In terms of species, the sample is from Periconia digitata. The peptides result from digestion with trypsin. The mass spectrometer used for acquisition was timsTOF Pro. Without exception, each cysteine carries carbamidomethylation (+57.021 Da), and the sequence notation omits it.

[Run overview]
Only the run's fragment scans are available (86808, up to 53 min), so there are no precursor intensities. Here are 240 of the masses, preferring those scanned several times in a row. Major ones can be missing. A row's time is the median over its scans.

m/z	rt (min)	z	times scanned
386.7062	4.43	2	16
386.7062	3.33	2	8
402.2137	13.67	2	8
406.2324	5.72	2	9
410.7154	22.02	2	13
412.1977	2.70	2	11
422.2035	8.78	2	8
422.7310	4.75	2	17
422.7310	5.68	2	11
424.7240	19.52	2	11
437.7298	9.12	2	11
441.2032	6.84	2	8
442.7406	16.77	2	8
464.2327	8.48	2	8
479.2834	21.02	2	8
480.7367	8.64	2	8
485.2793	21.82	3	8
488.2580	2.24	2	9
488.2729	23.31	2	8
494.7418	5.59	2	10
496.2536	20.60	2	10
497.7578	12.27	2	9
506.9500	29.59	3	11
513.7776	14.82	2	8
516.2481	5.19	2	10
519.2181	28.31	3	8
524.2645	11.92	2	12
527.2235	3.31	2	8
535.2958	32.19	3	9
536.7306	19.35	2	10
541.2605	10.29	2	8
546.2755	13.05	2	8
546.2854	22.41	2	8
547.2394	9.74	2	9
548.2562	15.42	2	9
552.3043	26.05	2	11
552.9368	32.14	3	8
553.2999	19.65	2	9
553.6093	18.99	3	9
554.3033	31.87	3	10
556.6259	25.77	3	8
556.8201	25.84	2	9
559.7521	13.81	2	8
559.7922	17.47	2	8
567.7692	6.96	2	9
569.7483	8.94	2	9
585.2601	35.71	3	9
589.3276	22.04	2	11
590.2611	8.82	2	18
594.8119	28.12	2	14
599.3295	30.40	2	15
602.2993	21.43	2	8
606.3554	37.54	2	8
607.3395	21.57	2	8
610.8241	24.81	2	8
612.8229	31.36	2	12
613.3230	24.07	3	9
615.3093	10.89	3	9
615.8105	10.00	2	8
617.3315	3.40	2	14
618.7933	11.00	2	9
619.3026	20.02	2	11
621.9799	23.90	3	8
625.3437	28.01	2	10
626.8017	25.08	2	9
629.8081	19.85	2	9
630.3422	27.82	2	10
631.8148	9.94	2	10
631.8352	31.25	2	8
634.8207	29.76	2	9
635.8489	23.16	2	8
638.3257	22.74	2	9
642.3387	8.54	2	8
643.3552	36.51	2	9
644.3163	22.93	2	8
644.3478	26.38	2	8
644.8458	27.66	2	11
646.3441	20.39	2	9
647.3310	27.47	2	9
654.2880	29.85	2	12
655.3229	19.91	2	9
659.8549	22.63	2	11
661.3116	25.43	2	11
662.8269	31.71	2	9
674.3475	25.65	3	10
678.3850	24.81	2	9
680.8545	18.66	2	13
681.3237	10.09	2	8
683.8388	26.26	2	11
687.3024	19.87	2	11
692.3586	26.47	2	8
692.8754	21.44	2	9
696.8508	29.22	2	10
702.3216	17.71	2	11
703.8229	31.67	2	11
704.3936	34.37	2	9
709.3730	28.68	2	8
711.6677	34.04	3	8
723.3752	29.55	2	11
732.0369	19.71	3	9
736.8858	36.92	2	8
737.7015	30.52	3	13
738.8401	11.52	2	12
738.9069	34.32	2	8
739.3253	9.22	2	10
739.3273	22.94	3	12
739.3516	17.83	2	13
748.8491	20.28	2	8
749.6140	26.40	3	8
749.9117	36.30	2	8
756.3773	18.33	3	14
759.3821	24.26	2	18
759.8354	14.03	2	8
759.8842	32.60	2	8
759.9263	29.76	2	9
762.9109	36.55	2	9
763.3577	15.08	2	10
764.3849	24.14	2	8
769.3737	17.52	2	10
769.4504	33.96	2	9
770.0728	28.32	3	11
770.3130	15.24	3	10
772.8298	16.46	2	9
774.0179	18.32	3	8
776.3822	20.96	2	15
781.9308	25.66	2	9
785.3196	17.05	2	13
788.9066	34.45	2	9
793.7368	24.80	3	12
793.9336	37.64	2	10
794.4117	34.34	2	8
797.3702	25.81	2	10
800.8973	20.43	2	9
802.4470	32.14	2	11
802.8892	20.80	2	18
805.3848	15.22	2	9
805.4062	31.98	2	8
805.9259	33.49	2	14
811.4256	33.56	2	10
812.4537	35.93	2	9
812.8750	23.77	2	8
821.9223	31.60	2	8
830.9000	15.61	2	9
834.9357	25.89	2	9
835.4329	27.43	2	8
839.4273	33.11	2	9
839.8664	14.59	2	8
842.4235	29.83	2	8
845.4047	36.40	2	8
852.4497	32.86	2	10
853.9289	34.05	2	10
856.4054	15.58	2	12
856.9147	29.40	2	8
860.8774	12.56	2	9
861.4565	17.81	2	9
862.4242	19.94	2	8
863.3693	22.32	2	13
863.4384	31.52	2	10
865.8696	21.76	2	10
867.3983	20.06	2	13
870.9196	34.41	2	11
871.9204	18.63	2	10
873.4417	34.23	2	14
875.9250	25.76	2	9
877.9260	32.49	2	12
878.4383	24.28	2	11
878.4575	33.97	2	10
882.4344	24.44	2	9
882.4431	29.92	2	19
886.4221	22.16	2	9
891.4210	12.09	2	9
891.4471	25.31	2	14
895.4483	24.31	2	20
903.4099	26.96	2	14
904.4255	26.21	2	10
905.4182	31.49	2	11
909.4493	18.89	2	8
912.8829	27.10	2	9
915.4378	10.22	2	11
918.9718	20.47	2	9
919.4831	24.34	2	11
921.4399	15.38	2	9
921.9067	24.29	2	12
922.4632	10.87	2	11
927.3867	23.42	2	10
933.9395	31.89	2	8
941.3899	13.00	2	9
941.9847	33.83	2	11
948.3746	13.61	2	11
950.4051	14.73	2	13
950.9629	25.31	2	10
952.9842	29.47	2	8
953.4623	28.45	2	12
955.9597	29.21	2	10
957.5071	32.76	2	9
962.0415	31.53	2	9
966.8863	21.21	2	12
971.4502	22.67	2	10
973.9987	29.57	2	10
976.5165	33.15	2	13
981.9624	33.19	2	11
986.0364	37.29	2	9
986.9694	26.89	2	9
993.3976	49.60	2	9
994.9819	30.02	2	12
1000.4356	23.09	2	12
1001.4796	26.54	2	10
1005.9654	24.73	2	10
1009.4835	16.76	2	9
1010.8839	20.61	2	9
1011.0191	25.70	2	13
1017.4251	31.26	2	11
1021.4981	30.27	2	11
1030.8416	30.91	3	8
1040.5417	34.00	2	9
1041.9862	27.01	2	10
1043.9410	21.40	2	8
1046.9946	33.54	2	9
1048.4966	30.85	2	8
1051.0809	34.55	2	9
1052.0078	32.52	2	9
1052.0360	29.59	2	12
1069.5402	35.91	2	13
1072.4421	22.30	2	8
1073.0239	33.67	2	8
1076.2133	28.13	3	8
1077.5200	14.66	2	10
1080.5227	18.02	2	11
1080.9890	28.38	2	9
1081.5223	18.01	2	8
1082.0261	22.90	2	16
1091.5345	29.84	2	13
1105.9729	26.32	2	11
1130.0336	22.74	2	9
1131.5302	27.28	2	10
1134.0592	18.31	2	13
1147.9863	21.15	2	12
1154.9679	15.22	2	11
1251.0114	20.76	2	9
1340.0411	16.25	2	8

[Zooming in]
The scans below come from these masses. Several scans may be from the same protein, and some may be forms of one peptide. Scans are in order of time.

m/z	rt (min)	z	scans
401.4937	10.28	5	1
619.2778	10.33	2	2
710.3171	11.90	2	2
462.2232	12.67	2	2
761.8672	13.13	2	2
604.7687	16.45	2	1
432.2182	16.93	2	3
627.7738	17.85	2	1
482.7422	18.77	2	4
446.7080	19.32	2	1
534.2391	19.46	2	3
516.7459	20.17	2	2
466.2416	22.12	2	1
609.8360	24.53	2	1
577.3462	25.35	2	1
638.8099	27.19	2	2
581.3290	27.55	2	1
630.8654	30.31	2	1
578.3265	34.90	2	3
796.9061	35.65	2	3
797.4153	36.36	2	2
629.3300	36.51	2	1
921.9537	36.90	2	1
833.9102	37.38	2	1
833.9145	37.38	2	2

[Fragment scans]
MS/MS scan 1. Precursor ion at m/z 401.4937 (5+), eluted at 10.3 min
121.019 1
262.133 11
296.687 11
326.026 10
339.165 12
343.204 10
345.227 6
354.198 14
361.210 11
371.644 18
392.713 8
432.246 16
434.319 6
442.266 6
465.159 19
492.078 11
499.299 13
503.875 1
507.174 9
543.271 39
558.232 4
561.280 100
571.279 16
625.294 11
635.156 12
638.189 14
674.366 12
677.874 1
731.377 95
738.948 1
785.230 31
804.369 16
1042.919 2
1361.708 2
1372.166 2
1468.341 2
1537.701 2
Peak assignments: nothing assigned
ID: unidentified

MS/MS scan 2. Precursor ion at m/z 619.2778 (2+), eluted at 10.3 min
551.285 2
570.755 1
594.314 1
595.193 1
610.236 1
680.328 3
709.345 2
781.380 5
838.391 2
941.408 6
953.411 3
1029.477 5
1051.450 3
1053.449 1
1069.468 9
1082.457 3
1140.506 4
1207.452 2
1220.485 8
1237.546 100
Peak assignments: {"551.285": "y4", "680.328": "y5", "781.380": "y6", "941.408": "y7", "1069.468": "y8", "1140.506": "y9", "570.755": "y9++", "1051.450": "y8-H2O"}
ID: PAQCTETQFR
Confidence: 0.99
Competing matches: none in contention
From: Coatomer subunit beta (PDIGIT_LOCUS931, A0A9W4U2C7)

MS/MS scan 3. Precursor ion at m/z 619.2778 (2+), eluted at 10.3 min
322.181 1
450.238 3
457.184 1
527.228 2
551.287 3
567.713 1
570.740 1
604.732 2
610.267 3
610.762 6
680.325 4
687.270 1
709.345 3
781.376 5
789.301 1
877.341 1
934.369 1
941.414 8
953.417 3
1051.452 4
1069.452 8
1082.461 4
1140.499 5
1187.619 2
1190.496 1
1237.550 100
The same precursor as scan 2 and at about the same time. Shared peaks include scan 2's y4, y5, y6, y7, y8 and y9.
Peak assignments: {"322.181": "y2", "450.238": "y3", "551.287": "y4", "680.325": "y5", "781.376": "y6", "941.414": "y7", "1069.452": "y8", "1140.499": "y9", "457.184": "b4", "687.270": "b6", "1051.452": "y8-H2O", "610.267": "precursor-H2O++", "610.762": "precursor-NH3++", "1237.550": "precursor"}
ID: PAQCTETQFR
Confidence: 0.99
Competing matches: none in contention
From: Coatomer subunit beta (PDIGIT_LOCUS931, A0A9W4U2C7)

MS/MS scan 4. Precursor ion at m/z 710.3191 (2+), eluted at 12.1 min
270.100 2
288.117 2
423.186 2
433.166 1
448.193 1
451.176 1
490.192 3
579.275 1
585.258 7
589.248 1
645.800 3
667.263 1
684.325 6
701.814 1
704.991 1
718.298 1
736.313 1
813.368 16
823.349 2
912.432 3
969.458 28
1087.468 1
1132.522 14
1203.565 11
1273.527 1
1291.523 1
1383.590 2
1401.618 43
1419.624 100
Peak assignments: {"448.193": "y4", "585.258": "y5", "684.325": "y6", "813.368": "y7", "912.432": "y8", "969.458": "y9", "1132.522": "y10", "1203.565": "y11", "645.800": "y12++", "288.117": "b3", "451.176": "b4", "736.313": "b7", "1087.468": "b10", "1273.527": "b12", "433.166": "b4-H2O", "490.192": "b5-H2O", "589.248": "b6-H2O", "718.298": "b7-H2O", "423.186": "a4", "701.814": "precursor-NH3++", "1419.624": "precursor"}
ID: ESAYGVEVHDADK
Confidence: 0.99
Competing matches: none in contention
From: Amino acid transporter (PDIGIT_LOCUS15264, A0A9W4UTH7)

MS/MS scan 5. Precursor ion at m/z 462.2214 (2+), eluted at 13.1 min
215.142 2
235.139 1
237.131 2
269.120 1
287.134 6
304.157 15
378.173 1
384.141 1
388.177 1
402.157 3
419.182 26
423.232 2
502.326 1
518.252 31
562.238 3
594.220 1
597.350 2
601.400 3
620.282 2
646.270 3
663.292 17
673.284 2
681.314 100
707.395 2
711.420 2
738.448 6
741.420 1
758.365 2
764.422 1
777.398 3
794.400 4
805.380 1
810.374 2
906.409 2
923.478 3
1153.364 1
Peak assignments: {"304.157": "y2", "419.182": "y3", "518.252": "y4", "681.314": "y5", "794.400": "y6", "620.282": "b5", "287.134": "y2-NH3", "402.157": "y3-NH3", "663.292": "y5-H2O", "388.177": "b3-H2O", "215.142": "a2"}
ID: EIYVDER
Confidence: 0.99
Competing matches: none in contention
From: Phosphomannomutase (PDIGIT_LOCUS14686, A0A9W4UU44)

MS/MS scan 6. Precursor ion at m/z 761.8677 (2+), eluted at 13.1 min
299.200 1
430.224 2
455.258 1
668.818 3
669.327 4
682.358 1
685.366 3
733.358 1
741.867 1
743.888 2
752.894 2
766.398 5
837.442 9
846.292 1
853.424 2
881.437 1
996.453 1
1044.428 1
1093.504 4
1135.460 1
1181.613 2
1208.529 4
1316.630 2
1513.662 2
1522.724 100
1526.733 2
Peak assignments: {"766.398": "y6", "881.437": "y7", "996.453": "y8", "1093.504": "y9", "1208.529": "y10", "668.818": "y11++", "430.224": "b4", "1522.724": "precursor"}
ID: SVKDPDDTYNQLK
Confidence: 0.90
Competing matches: none in contention
From: Phosphomannomutase (PDIGIT_LOCUS14686, A0A9W4UU44)

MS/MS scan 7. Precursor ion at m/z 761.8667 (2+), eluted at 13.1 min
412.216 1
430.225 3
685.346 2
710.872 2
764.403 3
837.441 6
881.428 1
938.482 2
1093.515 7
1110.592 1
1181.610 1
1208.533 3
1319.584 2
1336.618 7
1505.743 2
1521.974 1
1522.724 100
Same precursor as scan 6 and at about the same time. The peaks in common include that scan's b4, y7, y9 and y10.
Peak assignments: {"881.428": "y7", "1093.515": "y9", "1208.533": "y10", "1336.618": "y11", "430.225": "b4", "412.216": "b4-H2O", "1522.724": "precursor"}
ID: SVKDPDDTYNQLK
Confidence: 0.90
Competing matches: none in contention
From: Phosphomannomutase (PDIGIT_LOCUS14686, A0A9W4UU44)

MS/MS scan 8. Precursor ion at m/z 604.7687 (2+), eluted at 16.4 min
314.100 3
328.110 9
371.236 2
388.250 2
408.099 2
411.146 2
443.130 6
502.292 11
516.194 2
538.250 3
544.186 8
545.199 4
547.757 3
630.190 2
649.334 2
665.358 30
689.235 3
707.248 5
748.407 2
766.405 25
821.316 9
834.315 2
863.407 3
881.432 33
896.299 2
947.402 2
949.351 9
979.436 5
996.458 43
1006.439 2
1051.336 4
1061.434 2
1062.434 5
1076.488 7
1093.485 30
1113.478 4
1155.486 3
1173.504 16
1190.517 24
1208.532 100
Compared with scan 6, the neutral mass is about 314.20 Da lighter. The peaks in common include that scan's y6, y7 and y8.
Peak assignments: {"388.250": "y3", "502.292": "y4", "665.358": "y5", "766.405": "y6", "881.432": "y7", "996.458": "y8", "328.110": "b3", "544.186": "b5", "707.248": "b6", "949.351": "b8", "1062.434": "b9", "979.436": "y8-NH3", "1076.488": "y9-NH3", "538.250": "y9-H2O++", "689.235": "b6-H2O", "516.194": "a5", "1208.532": "precursor"}
ID: DPDDTYNQLK
Confidence: 0.99
Competing matches: none in contention
From: Phosphomannomutase (PDIGIT_LOCUS14686, A0A9W4UU44)

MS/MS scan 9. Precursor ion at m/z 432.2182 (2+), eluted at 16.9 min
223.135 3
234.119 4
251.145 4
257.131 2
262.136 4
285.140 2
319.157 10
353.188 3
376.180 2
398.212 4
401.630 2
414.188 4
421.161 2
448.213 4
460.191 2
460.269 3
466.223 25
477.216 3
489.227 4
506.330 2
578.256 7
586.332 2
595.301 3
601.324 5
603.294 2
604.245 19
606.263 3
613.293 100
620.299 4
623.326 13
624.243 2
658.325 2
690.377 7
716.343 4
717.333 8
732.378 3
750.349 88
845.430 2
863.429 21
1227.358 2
Peak assignments: {"262.136": "y2", "319.157": "y3", "466.223": "y4", "613.293": "y5", "750.349": "y6", "251.145": "b2", "398.212": "b3", "717.333": "b6", "448.213": "y4-H2O", "863.429": "precursor"}
ID: IHFFGDK
Confidence: 0.99
Competing matches: none in contention
From: Phosphomannomutase (PDIGIT_LOCUS14686, A0A9W4UU44)

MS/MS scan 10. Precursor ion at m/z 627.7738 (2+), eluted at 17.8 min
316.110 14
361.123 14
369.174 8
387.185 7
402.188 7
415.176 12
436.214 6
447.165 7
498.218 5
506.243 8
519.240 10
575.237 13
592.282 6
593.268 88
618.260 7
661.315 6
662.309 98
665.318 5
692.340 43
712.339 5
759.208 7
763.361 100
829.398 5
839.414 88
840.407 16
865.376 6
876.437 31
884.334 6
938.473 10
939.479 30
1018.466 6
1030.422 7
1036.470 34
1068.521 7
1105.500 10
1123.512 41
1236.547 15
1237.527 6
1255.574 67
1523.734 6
Peak assignments: {"436.214": "y4", "662.309": "y6", "763.361": "y7", "876.437": "y8", "1036.470": "y9", "1123.512": "y10", "1018.466": "y9-H2O", "1105.500": "y10-H2O", "575.237": "b5-H2O"}
ID: MSCLTPEASMK
Confidence: 0.99
Competing matches: none in contention
From: Coatomer subunit beta (PDIGIT_LOCUS931, A0A9W4U2C7)

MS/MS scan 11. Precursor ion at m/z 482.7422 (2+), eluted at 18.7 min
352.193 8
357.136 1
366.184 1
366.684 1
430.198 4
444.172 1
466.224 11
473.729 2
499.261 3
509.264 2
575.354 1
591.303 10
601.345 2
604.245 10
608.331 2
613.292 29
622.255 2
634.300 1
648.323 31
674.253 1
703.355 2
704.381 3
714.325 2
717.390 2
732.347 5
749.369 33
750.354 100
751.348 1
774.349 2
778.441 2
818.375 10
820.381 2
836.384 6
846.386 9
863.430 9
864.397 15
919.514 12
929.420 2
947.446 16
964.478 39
Relative to scan 9, this peptide measures about 101.05 Da heavier. Shared peaks include scan 9's y4, y5 and y6. Shifted by that mass: that scan's b2 to 352.193 (b3 here), b3 to 499.261 (b4 here), b6 to 818.375 (b7 here).
Peak assignments: {"466.224": "y4", "613.292": "y5", "750.354": "y6", "863.430": "y7", "352.193": "b3", "499.261": "b4", "703.355": "b6", "818.375": "b7", "732.347": "y6-H2O", "964.478": "precursor"}
ID: TIHFFGDK
Confidence: 0.99
Competing matches: none in contention
From: Phosphomannomutase (PDIGIT_LOCUS14686, A0A9W4UU44)

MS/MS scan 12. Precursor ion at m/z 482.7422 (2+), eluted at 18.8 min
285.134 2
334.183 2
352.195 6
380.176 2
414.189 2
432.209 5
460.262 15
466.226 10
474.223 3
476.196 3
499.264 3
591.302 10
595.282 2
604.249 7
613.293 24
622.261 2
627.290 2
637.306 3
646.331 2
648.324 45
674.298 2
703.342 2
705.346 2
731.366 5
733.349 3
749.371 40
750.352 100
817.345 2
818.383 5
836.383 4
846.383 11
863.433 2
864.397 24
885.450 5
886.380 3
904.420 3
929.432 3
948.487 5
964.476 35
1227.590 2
Same precursor as scan 11 and at about the same time. The peaks in common include scan 11's b3, b4, b7, y4, y5, y6 and y7.
Peak assignments: {"466.226": "y4", "613.293": "y5", "750.352": "y6", "863.433": "y7", "352.195": "b3", "499.264": "b4", "646.331": "b5", "818.383": "b7", "595.282": "y5-H2O", "334.183": "b3-H2O", "964.476": "precursor"}
ID: TIHFFGDK
Confidence: 0.99
Competing matches: none in contention
From: Phosphomannomutase (PDIGIT_LOCUS14686, A0A9W4UU44)

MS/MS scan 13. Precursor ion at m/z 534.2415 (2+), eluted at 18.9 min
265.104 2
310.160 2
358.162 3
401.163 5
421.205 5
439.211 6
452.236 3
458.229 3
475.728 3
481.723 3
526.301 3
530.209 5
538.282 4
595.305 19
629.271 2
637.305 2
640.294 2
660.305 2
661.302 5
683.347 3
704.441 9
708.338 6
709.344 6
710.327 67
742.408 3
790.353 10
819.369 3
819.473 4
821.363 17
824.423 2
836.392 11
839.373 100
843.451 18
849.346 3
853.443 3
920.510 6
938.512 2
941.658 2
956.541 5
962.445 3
Peak assignments: {"439.211": "y3", "538.282": "y4", "595.305": "y5", "710.327": "y6", "839.373": "y7", "358.162": "b3", "530.209": "b5", "629.271": "b6", "421.205": "y3-H2O", "821.363": "y7-H2O", "401.163": "internal-EDGV"}
ID: DLEDGVEYK
Confidence: 0.99
Competing matches: none in contention
From: Phosphomannomutase (PDIGIT_LOCUS14686, A0A9W4UU44)

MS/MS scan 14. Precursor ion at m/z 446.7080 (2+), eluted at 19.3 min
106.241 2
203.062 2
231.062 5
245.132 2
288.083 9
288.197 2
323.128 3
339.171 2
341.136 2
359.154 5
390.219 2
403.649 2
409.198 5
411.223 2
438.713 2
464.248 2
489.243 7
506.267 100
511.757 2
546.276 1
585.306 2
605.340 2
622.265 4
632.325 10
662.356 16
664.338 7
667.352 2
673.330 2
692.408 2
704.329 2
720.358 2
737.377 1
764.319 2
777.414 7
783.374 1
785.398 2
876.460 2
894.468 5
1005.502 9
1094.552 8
Peak assignments: {"506.267": "y4", "605.340": "y5", "662.356": "y6", "231.062": "b2", "288.083": "b3", "489.243": "y4-NH3"}
ID: DDGVPFSR
Confidence: 0.90
Competing matches: none in contention
From: Amino acid transporter (PDIGIT_LOCUS15264, A0A9W4UTH7)

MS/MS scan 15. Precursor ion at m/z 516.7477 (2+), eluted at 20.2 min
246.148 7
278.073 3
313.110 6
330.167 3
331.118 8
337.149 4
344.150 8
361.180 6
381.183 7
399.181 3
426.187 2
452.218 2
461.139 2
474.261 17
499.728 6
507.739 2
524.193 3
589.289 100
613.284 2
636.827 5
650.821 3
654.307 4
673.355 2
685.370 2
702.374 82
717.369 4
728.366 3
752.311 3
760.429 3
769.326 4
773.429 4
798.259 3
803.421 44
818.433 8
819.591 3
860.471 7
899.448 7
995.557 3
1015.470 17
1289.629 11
Peak assignments: {"361.180": "y3", "474.261": "y4", "589.289": "y5", "702.374": "y6", "803.421": "y7", "331.118": "b3", "344.150": "y3-NH3", "899.448": "y8-H2O", "313.110": "b3-H2O", "426.187": "b4-H2O", "654.307": "b6-H2O", "769.326": "b7-H2O", "507.739": "precursor-H2O++"}
ID: DNTLDLDAR
Confidence: 0.99
Competing matches: none in contention
From: Amino acid transporter (PDIGIT_LOCUS15264, A0A9W4UTH7)

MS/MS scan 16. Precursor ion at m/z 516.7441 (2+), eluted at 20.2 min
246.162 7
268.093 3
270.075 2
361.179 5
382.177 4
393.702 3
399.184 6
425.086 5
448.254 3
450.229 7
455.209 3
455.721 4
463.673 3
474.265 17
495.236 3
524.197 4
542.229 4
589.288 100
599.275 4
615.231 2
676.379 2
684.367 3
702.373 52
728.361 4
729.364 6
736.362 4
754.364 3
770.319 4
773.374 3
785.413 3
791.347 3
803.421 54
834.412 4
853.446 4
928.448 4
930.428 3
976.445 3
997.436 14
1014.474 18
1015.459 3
Same precursor as scan 15 and at about the same time. The peaks in common include scan 15's y3, y4, y5, y6 and y7.
Peak assignments: {"361.179": "y3", "474.265": "y4", "589.288": "y5", "702.373": "y6", "803.421": "y7", "684.367": "y6-H2O", "785.413": "y7-H2O", "393.702": "y7-NH3++", "450.229": "y8-H2O++", "770.319": "b7-NH3"}
ID: DNTLDLDAR
Confidence: 0.99
Competing matches: none in contention
From: Amino acid transporter (PDIGIT_LOCUS15264, A0A9W4UTH7)

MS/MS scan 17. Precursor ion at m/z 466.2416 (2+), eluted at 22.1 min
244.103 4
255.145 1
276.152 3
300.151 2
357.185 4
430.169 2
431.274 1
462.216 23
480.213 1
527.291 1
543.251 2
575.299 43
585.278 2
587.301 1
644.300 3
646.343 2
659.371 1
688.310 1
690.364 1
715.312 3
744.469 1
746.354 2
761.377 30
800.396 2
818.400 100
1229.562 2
Peak assignments: {"276.152": "y2", "462.216": "y4", "575.299": "y5", "761.377": "y6", "818.400": "y7", "357.185": "b3", "527.291": "b5", "800.396": "y7-H2O", "300.151": "internal-IGE"}
ID: IGWIGEEK
Confidence: 0.99
Competing matches: none in contention
From: Phosphomannomutase (PDIGIT_LOCUS14686, A0A9W4UU44)

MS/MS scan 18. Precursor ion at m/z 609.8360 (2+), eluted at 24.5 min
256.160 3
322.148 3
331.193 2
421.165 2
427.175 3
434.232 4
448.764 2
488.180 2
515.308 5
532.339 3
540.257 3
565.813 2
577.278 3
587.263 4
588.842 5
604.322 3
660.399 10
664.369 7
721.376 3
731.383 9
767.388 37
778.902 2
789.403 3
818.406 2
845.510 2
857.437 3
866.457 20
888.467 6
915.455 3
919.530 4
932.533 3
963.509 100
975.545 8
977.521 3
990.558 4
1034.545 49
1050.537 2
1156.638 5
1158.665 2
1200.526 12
Peak assignments: {"604.322": "y5", "767.388": "y6", "866.457": "y7", "963.509": "y8", "1034.545": "y9"}
ID: AIAPVYEQLSK
Confidence: 0.95
Competing matches: none in contention
From: Thioredoxin domain-containing protein (PDIGIT_LOCUS14441, A0A9W4UU82)

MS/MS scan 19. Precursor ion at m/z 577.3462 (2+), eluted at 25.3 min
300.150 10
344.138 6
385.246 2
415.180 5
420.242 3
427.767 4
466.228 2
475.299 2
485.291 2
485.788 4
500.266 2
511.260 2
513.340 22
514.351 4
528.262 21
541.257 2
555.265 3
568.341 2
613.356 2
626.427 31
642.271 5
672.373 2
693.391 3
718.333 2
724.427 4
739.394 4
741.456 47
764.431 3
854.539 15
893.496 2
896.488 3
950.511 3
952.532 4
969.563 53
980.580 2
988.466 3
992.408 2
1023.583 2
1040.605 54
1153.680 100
Peak assignments: {"513.340": "y4", "626.427": "y5", "741.456": "y6", "854.539": "y7", "427.767": "y7++", "969.563": "y8", "485.291": "y8++", "1040.605": "y9", "300.150": "b3", "528.262": "b5", "724.427": "y6-NH3", "952.532": "y8-NH3", "1023.583": "y9-NH3", "500.266": "a5", "568.341": "precursor-H2O++", "1153.680": "precursor", "415.180": "internal-ADLD"}
ID: IADLDIPIKR
Confidence: 0.99
Competing matches: none in contention
From: Phosphomannomutase (PDIGIT_LOCUS14686, A0A9W4UU44)

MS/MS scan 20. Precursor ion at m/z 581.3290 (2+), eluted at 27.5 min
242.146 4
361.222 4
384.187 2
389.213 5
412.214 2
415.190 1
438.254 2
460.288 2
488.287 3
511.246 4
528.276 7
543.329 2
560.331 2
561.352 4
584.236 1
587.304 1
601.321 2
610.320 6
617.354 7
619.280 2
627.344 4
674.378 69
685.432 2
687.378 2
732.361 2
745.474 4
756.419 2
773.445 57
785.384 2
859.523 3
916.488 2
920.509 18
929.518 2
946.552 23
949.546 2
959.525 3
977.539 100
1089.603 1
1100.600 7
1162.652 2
Peak assignments: {"560.331": "y5", "617.354": "y6", "674.378": "y7", "773.445": "y8", "920.509": "y9", "977.539": "y10", "242.146": "b3", "389.213": "b4", "488.287": "b5", "916.488": "b10", "756.419": "y8-NH3", "959.525": "y10-H2O", "785.384": "b9-H2O", "361.222": "a4", "460.288": "a5"}
ID: AIGFVGGSNLVK
Confidence: 0.99
Competing matches: none in contention
From: Phosphomannomutase (PDIGIT_LOCUS14686, A0A9W4UU44)

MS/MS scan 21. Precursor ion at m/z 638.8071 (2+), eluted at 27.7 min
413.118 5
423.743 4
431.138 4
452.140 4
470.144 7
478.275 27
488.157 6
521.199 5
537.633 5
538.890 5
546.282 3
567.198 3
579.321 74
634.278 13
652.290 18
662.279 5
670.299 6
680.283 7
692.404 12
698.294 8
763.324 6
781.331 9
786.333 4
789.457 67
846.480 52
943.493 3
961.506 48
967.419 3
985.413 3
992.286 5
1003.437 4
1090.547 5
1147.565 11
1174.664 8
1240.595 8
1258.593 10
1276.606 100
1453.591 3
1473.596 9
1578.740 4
Peak assignments: {"478.275": "y4", "579.321": "y5", "692.404": "y6", "789.457": "y7", "846.480": "y8", "423.743": "y8++", "961.506": "y9", "1090.547": "y10", "1147.565": "y11", "431.138": "b4", "488.157": "b5", "698.294": "b7", "1003.437": "b10", "943.493": "y9-H2O", "470.144": "b5-H2O", "567.198": "b6-H2O", "680.283": "b7-H2O", "781.331": "b8-H2O", "985.413": "b10-H2O", "670.299": "a7", "1276.606": "precursor"}
ID: EGEDGPITGFVR
Confidence: 0.99
Competing matches: none in contention
From: Coatomer subunit beta (PDIGIT_LOCUS931, A0A9W4U2C7)

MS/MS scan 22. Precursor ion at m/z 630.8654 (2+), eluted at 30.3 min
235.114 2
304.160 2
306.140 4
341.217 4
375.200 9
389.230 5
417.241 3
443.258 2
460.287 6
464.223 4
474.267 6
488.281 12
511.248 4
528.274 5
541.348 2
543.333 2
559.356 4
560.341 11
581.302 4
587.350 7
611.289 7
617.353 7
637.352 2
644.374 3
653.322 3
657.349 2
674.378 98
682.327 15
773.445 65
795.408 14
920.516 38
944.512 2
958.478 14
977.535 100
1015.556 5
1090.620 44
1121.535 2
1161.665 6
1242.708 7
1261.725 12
Compared with scan 20, this peptide measures about 99.07 Da heavier. Shared peaks include scan 20's y5, y6, y7, y8, y9 and y10. Moved by the same mass: that scan's b3 to 341.217 (b4 here), b4 to 488.281 (b5 here), b5 to 587.350 (b6 here), b10 to 1015.556 (b11 here).
Peak assignments: {"560.341": "y5", "617.353": "y6", "674.378": "y7", "773.445": "y8", "920.516": "y9", "977.535": "y10", "1090.620": "y11", "1161.665": "y12", "341.217": "b4", "488.281": "b5", "587.350": "b6", "644.374": "b7", "1015.556": "b11", "657.349": "y7-NH3", "460.287": "a5", "559.356": "a6"}
ID: VAIGFVGGSNLVK
Confidence: 0.99
Competing matches: none in contention
From: Phosphomannomutase (PDIGIT_LOCUS14686, A0A9W4UU44)

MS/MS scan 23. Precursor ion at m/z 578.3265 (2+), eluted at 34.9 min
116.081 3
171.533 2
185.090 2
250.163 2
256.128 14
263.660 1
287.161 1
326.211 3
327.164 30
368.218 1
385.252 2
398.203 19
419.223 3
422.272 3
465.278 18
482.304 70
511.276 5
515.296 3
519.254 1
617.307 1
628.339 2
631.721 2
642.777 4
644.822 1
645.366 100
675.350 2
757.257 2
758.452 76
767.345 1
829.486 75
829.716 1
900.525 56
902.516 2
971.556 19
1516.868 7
Peak assignments: {"385.252": "y3", "482.304": "y4", "645.366": "y5", "758.452": "y6", "829.486": "y7", "900.525": "y8", "971.556": "y9", "185.090": "b2", "256.128": "b3", "327.164": "b4", "398.203": "b5", "511.276": "b6", "465.278": "y4-NH3", "628.339": "y5-NH3", "419.223": "internal-AAIY"}
ID: [Acetyl]-AAAAAIYPPLR
Confidence: 0.99
Competing matches: none in contention
From: Phosphomannomutase (PDIGIT_LOCUS14686, A0A9W4UU44)

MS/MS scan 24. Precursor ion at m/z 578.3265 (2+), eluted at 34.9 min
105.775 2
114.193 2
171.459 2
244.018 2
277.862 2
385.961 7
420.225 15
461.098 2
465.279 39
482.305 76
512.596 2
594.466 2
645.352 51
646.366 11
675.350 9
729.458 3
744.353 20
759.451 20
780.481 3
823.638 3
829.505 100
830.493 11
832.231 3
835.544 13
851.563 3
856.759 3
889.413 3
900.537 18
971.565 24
The same precursor as scan 23 and at about the same time. Shared peaks include scan 23's y4, y7, y8 and y9.
Peak assignments: {"482.305": "y4", "829.505": "y7", "900.537": "y8", "971.565": "y9", "465.279": "y4-NH3"}
ID: [Acetyl]-AAAAAIYPPLR
Confidence: 0.90
Competing matches: none in contention
From: Phosphomannomutase (PDIGIT_LOCUS14686, A0A9W4UU44)

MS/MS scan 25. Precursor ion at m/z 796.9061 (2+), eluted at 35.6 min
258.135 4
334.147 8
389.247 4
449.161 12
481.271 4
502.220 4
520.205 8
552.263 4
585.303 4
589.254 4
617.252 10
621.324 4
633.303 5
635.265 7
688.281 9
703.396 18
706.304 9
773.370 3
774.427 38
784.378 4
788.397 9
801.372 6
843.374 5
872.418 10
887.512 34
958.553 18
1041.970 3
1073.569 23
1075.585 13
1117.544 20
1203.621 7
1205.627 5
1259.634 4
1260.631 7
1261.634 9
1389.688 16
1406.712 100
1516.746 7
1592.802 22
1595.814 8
Peak assignments: {"389.247": "y3", "703.396": "y6", "774.427": "y7", "887.512": "y8", "958.553": "y9", "1073.569": "y10", "1259.634": "y12", "1406.712": "y13", "635.265": "b6", "706.304": "b7", "1117.544": "b11", "621.324": "y12-H2O++", "1389.688": "y13-NH3", "502.220": "b5-H2O", "617.252": "b6-H2O", "688.281": "b7-H2O", "801.372": "b8-H2O", "872.418": "b9-H2O", "788.397": "precursor-NH3++", "1592.802": "precursor"}
ID: SVFGEDALANLSIEK
Confidence: 0.99
Competing matches: none in contention
From: Coatomer subunit beta (PDIGIT_LOCUS931, A0A9W4U2C7)

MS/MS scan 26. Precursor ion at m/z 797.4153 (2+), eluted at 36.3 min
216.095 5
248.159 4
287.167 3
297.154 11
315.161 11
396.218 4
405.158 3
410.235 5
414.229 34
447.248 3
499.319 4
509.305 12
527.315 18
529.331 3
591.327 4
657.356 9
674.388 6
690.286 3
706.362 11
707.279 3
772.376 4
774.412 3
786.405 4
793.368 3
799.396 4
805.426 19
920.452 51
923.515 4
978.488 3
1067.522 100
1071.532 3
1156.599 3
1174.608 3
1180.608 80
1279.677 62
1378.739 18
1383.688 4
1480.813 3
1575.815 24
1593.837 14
Peak assignments: {"248.159": "y2", "591.327": "y5", "706.362": "y6", "805.426": "y7", "920.452": "y8", "1067.522": "y9", "1180.608": "y10", "1279.677": "y11", "1378.739": "y12", "216.095": "b2", "315.161": "b3", "414.229": "b4", "527.315": "b5", "674.388": "b6", "297.154": "b3-H2O", "396.218": "b4-H2O", "509.305": "b5-H2O", "657.356": "b6-NH3", "772.376": "b7-NH3", "287.167": "a3", "499.319": "a5", "1593.837": "precursor"}
ID: NTVVLFDVDETLTK
Confidence: 0.99
Competing matches: none in contention
From: Phosphomannomutase (PDIGIT_LOCUS14686, A0A9W4UU44)

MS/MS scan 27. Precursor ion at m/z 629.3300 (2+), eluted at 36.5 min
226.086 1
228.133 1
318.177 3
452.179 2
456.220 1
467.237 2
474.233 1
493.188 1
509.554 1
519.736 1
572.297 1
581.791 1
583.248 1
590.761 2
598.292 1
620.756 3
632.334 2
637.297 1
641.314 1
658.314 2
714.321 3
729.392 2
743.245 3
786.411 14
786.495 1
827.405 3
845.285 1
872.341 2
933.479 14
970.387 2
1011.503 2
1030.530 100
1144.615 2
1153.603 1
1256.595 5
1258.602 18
Peak assignments: {"632.334": "y5", "729.392": "y6", "786.411": "y7", "933.479": "y8", "1030.530": "y9", "228.133": "b2", "714.321": "internal-PFGPWE"}
ID: NIPFGPWELGK
Confidence: 0.99
Competing matches: none in contention
From: Amino acid transporter (PDIGIT_LOCUS15264, A0A9W4UTH7)

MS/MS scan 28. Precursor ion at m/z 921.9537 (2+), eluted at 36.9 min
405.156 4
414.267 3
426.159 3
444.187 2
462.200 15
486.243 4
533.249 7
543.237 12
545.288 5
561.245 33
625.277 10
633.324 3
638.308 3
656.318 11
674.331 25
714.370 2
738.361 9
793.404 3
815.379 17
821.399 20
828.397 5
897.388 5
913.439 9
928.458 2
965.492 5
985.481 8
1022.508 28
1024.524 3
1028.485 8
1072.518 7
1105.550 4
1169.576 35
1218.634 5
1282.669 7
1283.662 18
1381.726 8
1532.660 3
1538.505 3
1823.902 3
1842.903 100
Peak assignments: {"625.277": "y5", "738.361": "y6", "965.492": "y8", "1022.508": "y9", "1169.576": "y10", "1282.669": "y11", "405.156": "b4", "561.245": "b6", "674.331": "b7", "821.399": "b8", "1105.550": "b11", "1218.634": "b12", "1381.726": "b13", "633.324": "y11-NH3++", "543.237": "b6-H2O", "656.318": "b7-H2O", "533.249": "a6", "793.404": "a8", "913.439": "precursor-NH3++", "1842.903": "precursor"}
ID: STDTGVIFGNILYEGEK
Confidence: 0.99
Competing matches: none in contention
From: Coatomer subunit beta (PDIGIT_LOCUS931, A0A9W4U2C7)

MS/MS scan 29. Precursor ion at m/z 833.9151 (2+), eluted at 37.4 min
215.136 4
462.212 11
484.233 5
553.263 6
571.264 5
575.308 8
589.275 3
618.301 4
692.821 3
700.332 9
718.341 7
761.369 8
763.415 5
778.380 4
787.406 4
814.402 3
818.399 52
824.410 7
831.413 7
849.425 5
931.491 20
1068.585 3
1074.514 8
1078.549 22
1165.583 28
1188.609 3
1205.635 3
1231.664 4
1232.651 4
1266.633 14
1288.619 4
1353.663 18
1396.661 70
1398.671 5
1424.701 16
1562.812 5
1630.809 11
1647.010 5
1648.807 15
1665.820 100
Against scan 17, the neutral mass is about 735.35 Da heavier. Recurring here: that scan's y4, y5, y6 and y7.
Peak assignments: {"462.212": "y4", "575.308": "y5", "761.369": "y6", "818.399": "y7", "931.491": "y8", "1078.549": "y9", "1165.583": "y10", "1266.633": "y11", "1353.663": "y12", "1424.701": "y13", "589.275": "b6", "849.425": "b8", "1205.635": "b11", "484.233": "b5-H2O", "571.264": "b6-H2O", "718.341": "b7-H2O", "831.413": "b8-H2O", "1074.514": "b10-H2O", "215.136": "a2"}
ID: ELASTSFIGWIGEEK
Confidence: 0.99
Competing matches: none in contention
From: Phosphomannomutase (PDIGIT_LOCUS14686, A0A9W4UU44)

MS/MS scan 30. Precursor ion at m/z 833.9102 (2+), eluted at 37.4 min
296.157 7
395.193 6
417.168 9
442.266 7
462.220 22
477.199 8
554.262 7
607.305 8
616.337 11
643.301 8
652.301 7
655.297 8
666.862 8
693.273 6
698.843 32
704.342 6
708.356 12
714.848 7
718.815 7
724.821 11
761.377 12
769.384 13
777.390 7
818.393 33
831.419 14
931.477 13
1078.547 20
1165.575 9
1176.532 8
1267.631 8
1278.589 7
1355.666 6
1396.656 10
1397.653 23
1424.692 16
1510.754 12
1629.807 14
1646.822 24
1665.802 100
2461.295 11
Same precursor as scan 29 and at about the same time. Shared peaks include that scan's y4, y6, y7, y8, y9, y10 and y13.
Peak assignments: {"462.220": "y4", "761.377": "y6", "818.393": "y7", "931.477": "y8", "1078.547": "y9", "1165.575": "y10", "1424.692": "y13", "769.384": "y14++", "704.342": "y13-NH3++", "296.157": "b3-H2O", "831.419": "b8-H2O"}
ID: ELASTSFIGWIGEEK
Confidence: 0.99
Competing matches: none in contention
From: Phosphomannomutase (PDIGIT_LOCUS14686, A0A9W4UU44)

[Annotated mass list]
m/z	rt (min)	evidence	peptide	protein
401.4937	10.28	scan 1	unassigned	-
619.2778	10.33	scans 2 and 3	PAQCTETQFR	Coatomer subunit beta (A0A9W4U2C7)
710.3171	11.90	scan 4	ESAYGVEVHDADK	Amino acid transporter (A0A9W4UTH7)
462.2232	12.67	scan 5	EIYVDER	Phosphomannomutase (A0A9W4UU44)
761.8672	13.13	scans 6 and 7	SVKDPDDTYNQLK	Phosphomannomutase (A0A9W4UU44)
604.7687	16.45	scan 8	DPDDTYNQLK	Phosphomannomutase (A0A9W4UU44)
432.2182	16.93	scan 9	IHFFGDK	Phosphomannomutase (A0A9W4UU44)
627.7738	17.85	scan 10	MSCLTPEASMK	Coatomer subunit beta (A0A9W4U2C7)
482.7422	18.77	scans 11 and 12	TIHFFGDK	Phosphomannomutase (A0A9W4UU44)
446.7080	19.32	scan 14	DDGVPFSR	Amino acid transporter (A0A9W4UTH7)
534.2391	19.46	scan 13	DLEDGVEYK	Phosphomannomutase (A0A9W4UU44)
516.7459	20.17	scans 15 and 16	DNTLDLDAR	Amino acid transporter (A0A9W4UTH7)
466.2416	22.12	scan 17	IGWIGEEK	Phosphomannomutase (A0A9W4UU44)
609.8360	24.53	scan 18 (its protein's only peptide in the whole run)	AIAPVYEQLSK	Thioredoxin domain-containing protein (A0A9W4UU82) (rests on one peptide)
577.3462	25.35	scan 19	IADLDIPIKR	Phosphomannomutase (A0A9W4UU44)
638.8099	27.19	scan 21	EGEDGPITGFVR	Coatomer subunit beta (A0A9W4U2C7)
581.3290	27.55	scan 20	AIGFVGGSNLVK	Phosphomannomutase (A0A9W4UU44)
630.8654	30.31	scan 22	VAIGFVGGSNLVK	Phosphomannomutase (A0A9W4UU44)
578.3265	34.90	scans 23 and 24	[Acetyl]-AAAAAIYPPLR	Phosphomannomutase (A0A9W4UU44)
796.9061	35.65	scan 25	SVFGEDALANLSIEK	Coatomer subunit beta (A0A9W4U2C7)
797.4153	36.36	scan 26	NTVVLFDVDETLTK	Phosphomannomutase (A0A9W4UU44)
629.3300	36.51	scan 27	NIPFGPWELGK	Amino acid transporter (A0A9W4UTH7)
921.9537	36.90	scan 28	STDTGVIFGNILYEGEK	Coatomer subunit beta (A0A9W4U2C7)
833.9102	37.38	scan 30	ELASTSFIGWIGEEK	Phosphomannomutase (A0A9W4UU44)
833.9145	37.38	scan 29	ELASTSFIGWIGEEK	Phosphomannomutase (A0A9W4UU44)

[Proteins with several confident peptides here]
- Scans 2, 3, 10, 21, 25 and 28: 5 peptides of Coatomer subunit beta (PDIGIT_LOCUS931, A0A9W4U2C7). These scans cover residues 799-815, 837-846, 880-890 and 904-930 of its 952 residues.
- Scans 4, 14, 15, 16 and 27: 4 peptides of Amino acid transporter (PDIGIT_LOCUS15264, A0A9W4UTH7). These scans cover residues 56-64, 398-405, 474-484 and 566-578 of its 580 residues.
- Scans 5, 6, 7, 8, 9, 11, 12, 13, 17, 19, 20, 22, 23, 24, 26, 29 and 30: 13 peptides of Phosphomannomutase (PDIGIT_LOCUS14686, A0A9W4UU44). These scans cover residues 2-12, 18-31, 51-63, 95-109, 121-130, 215-231, 240-246 and 251-263 of its 268 residues.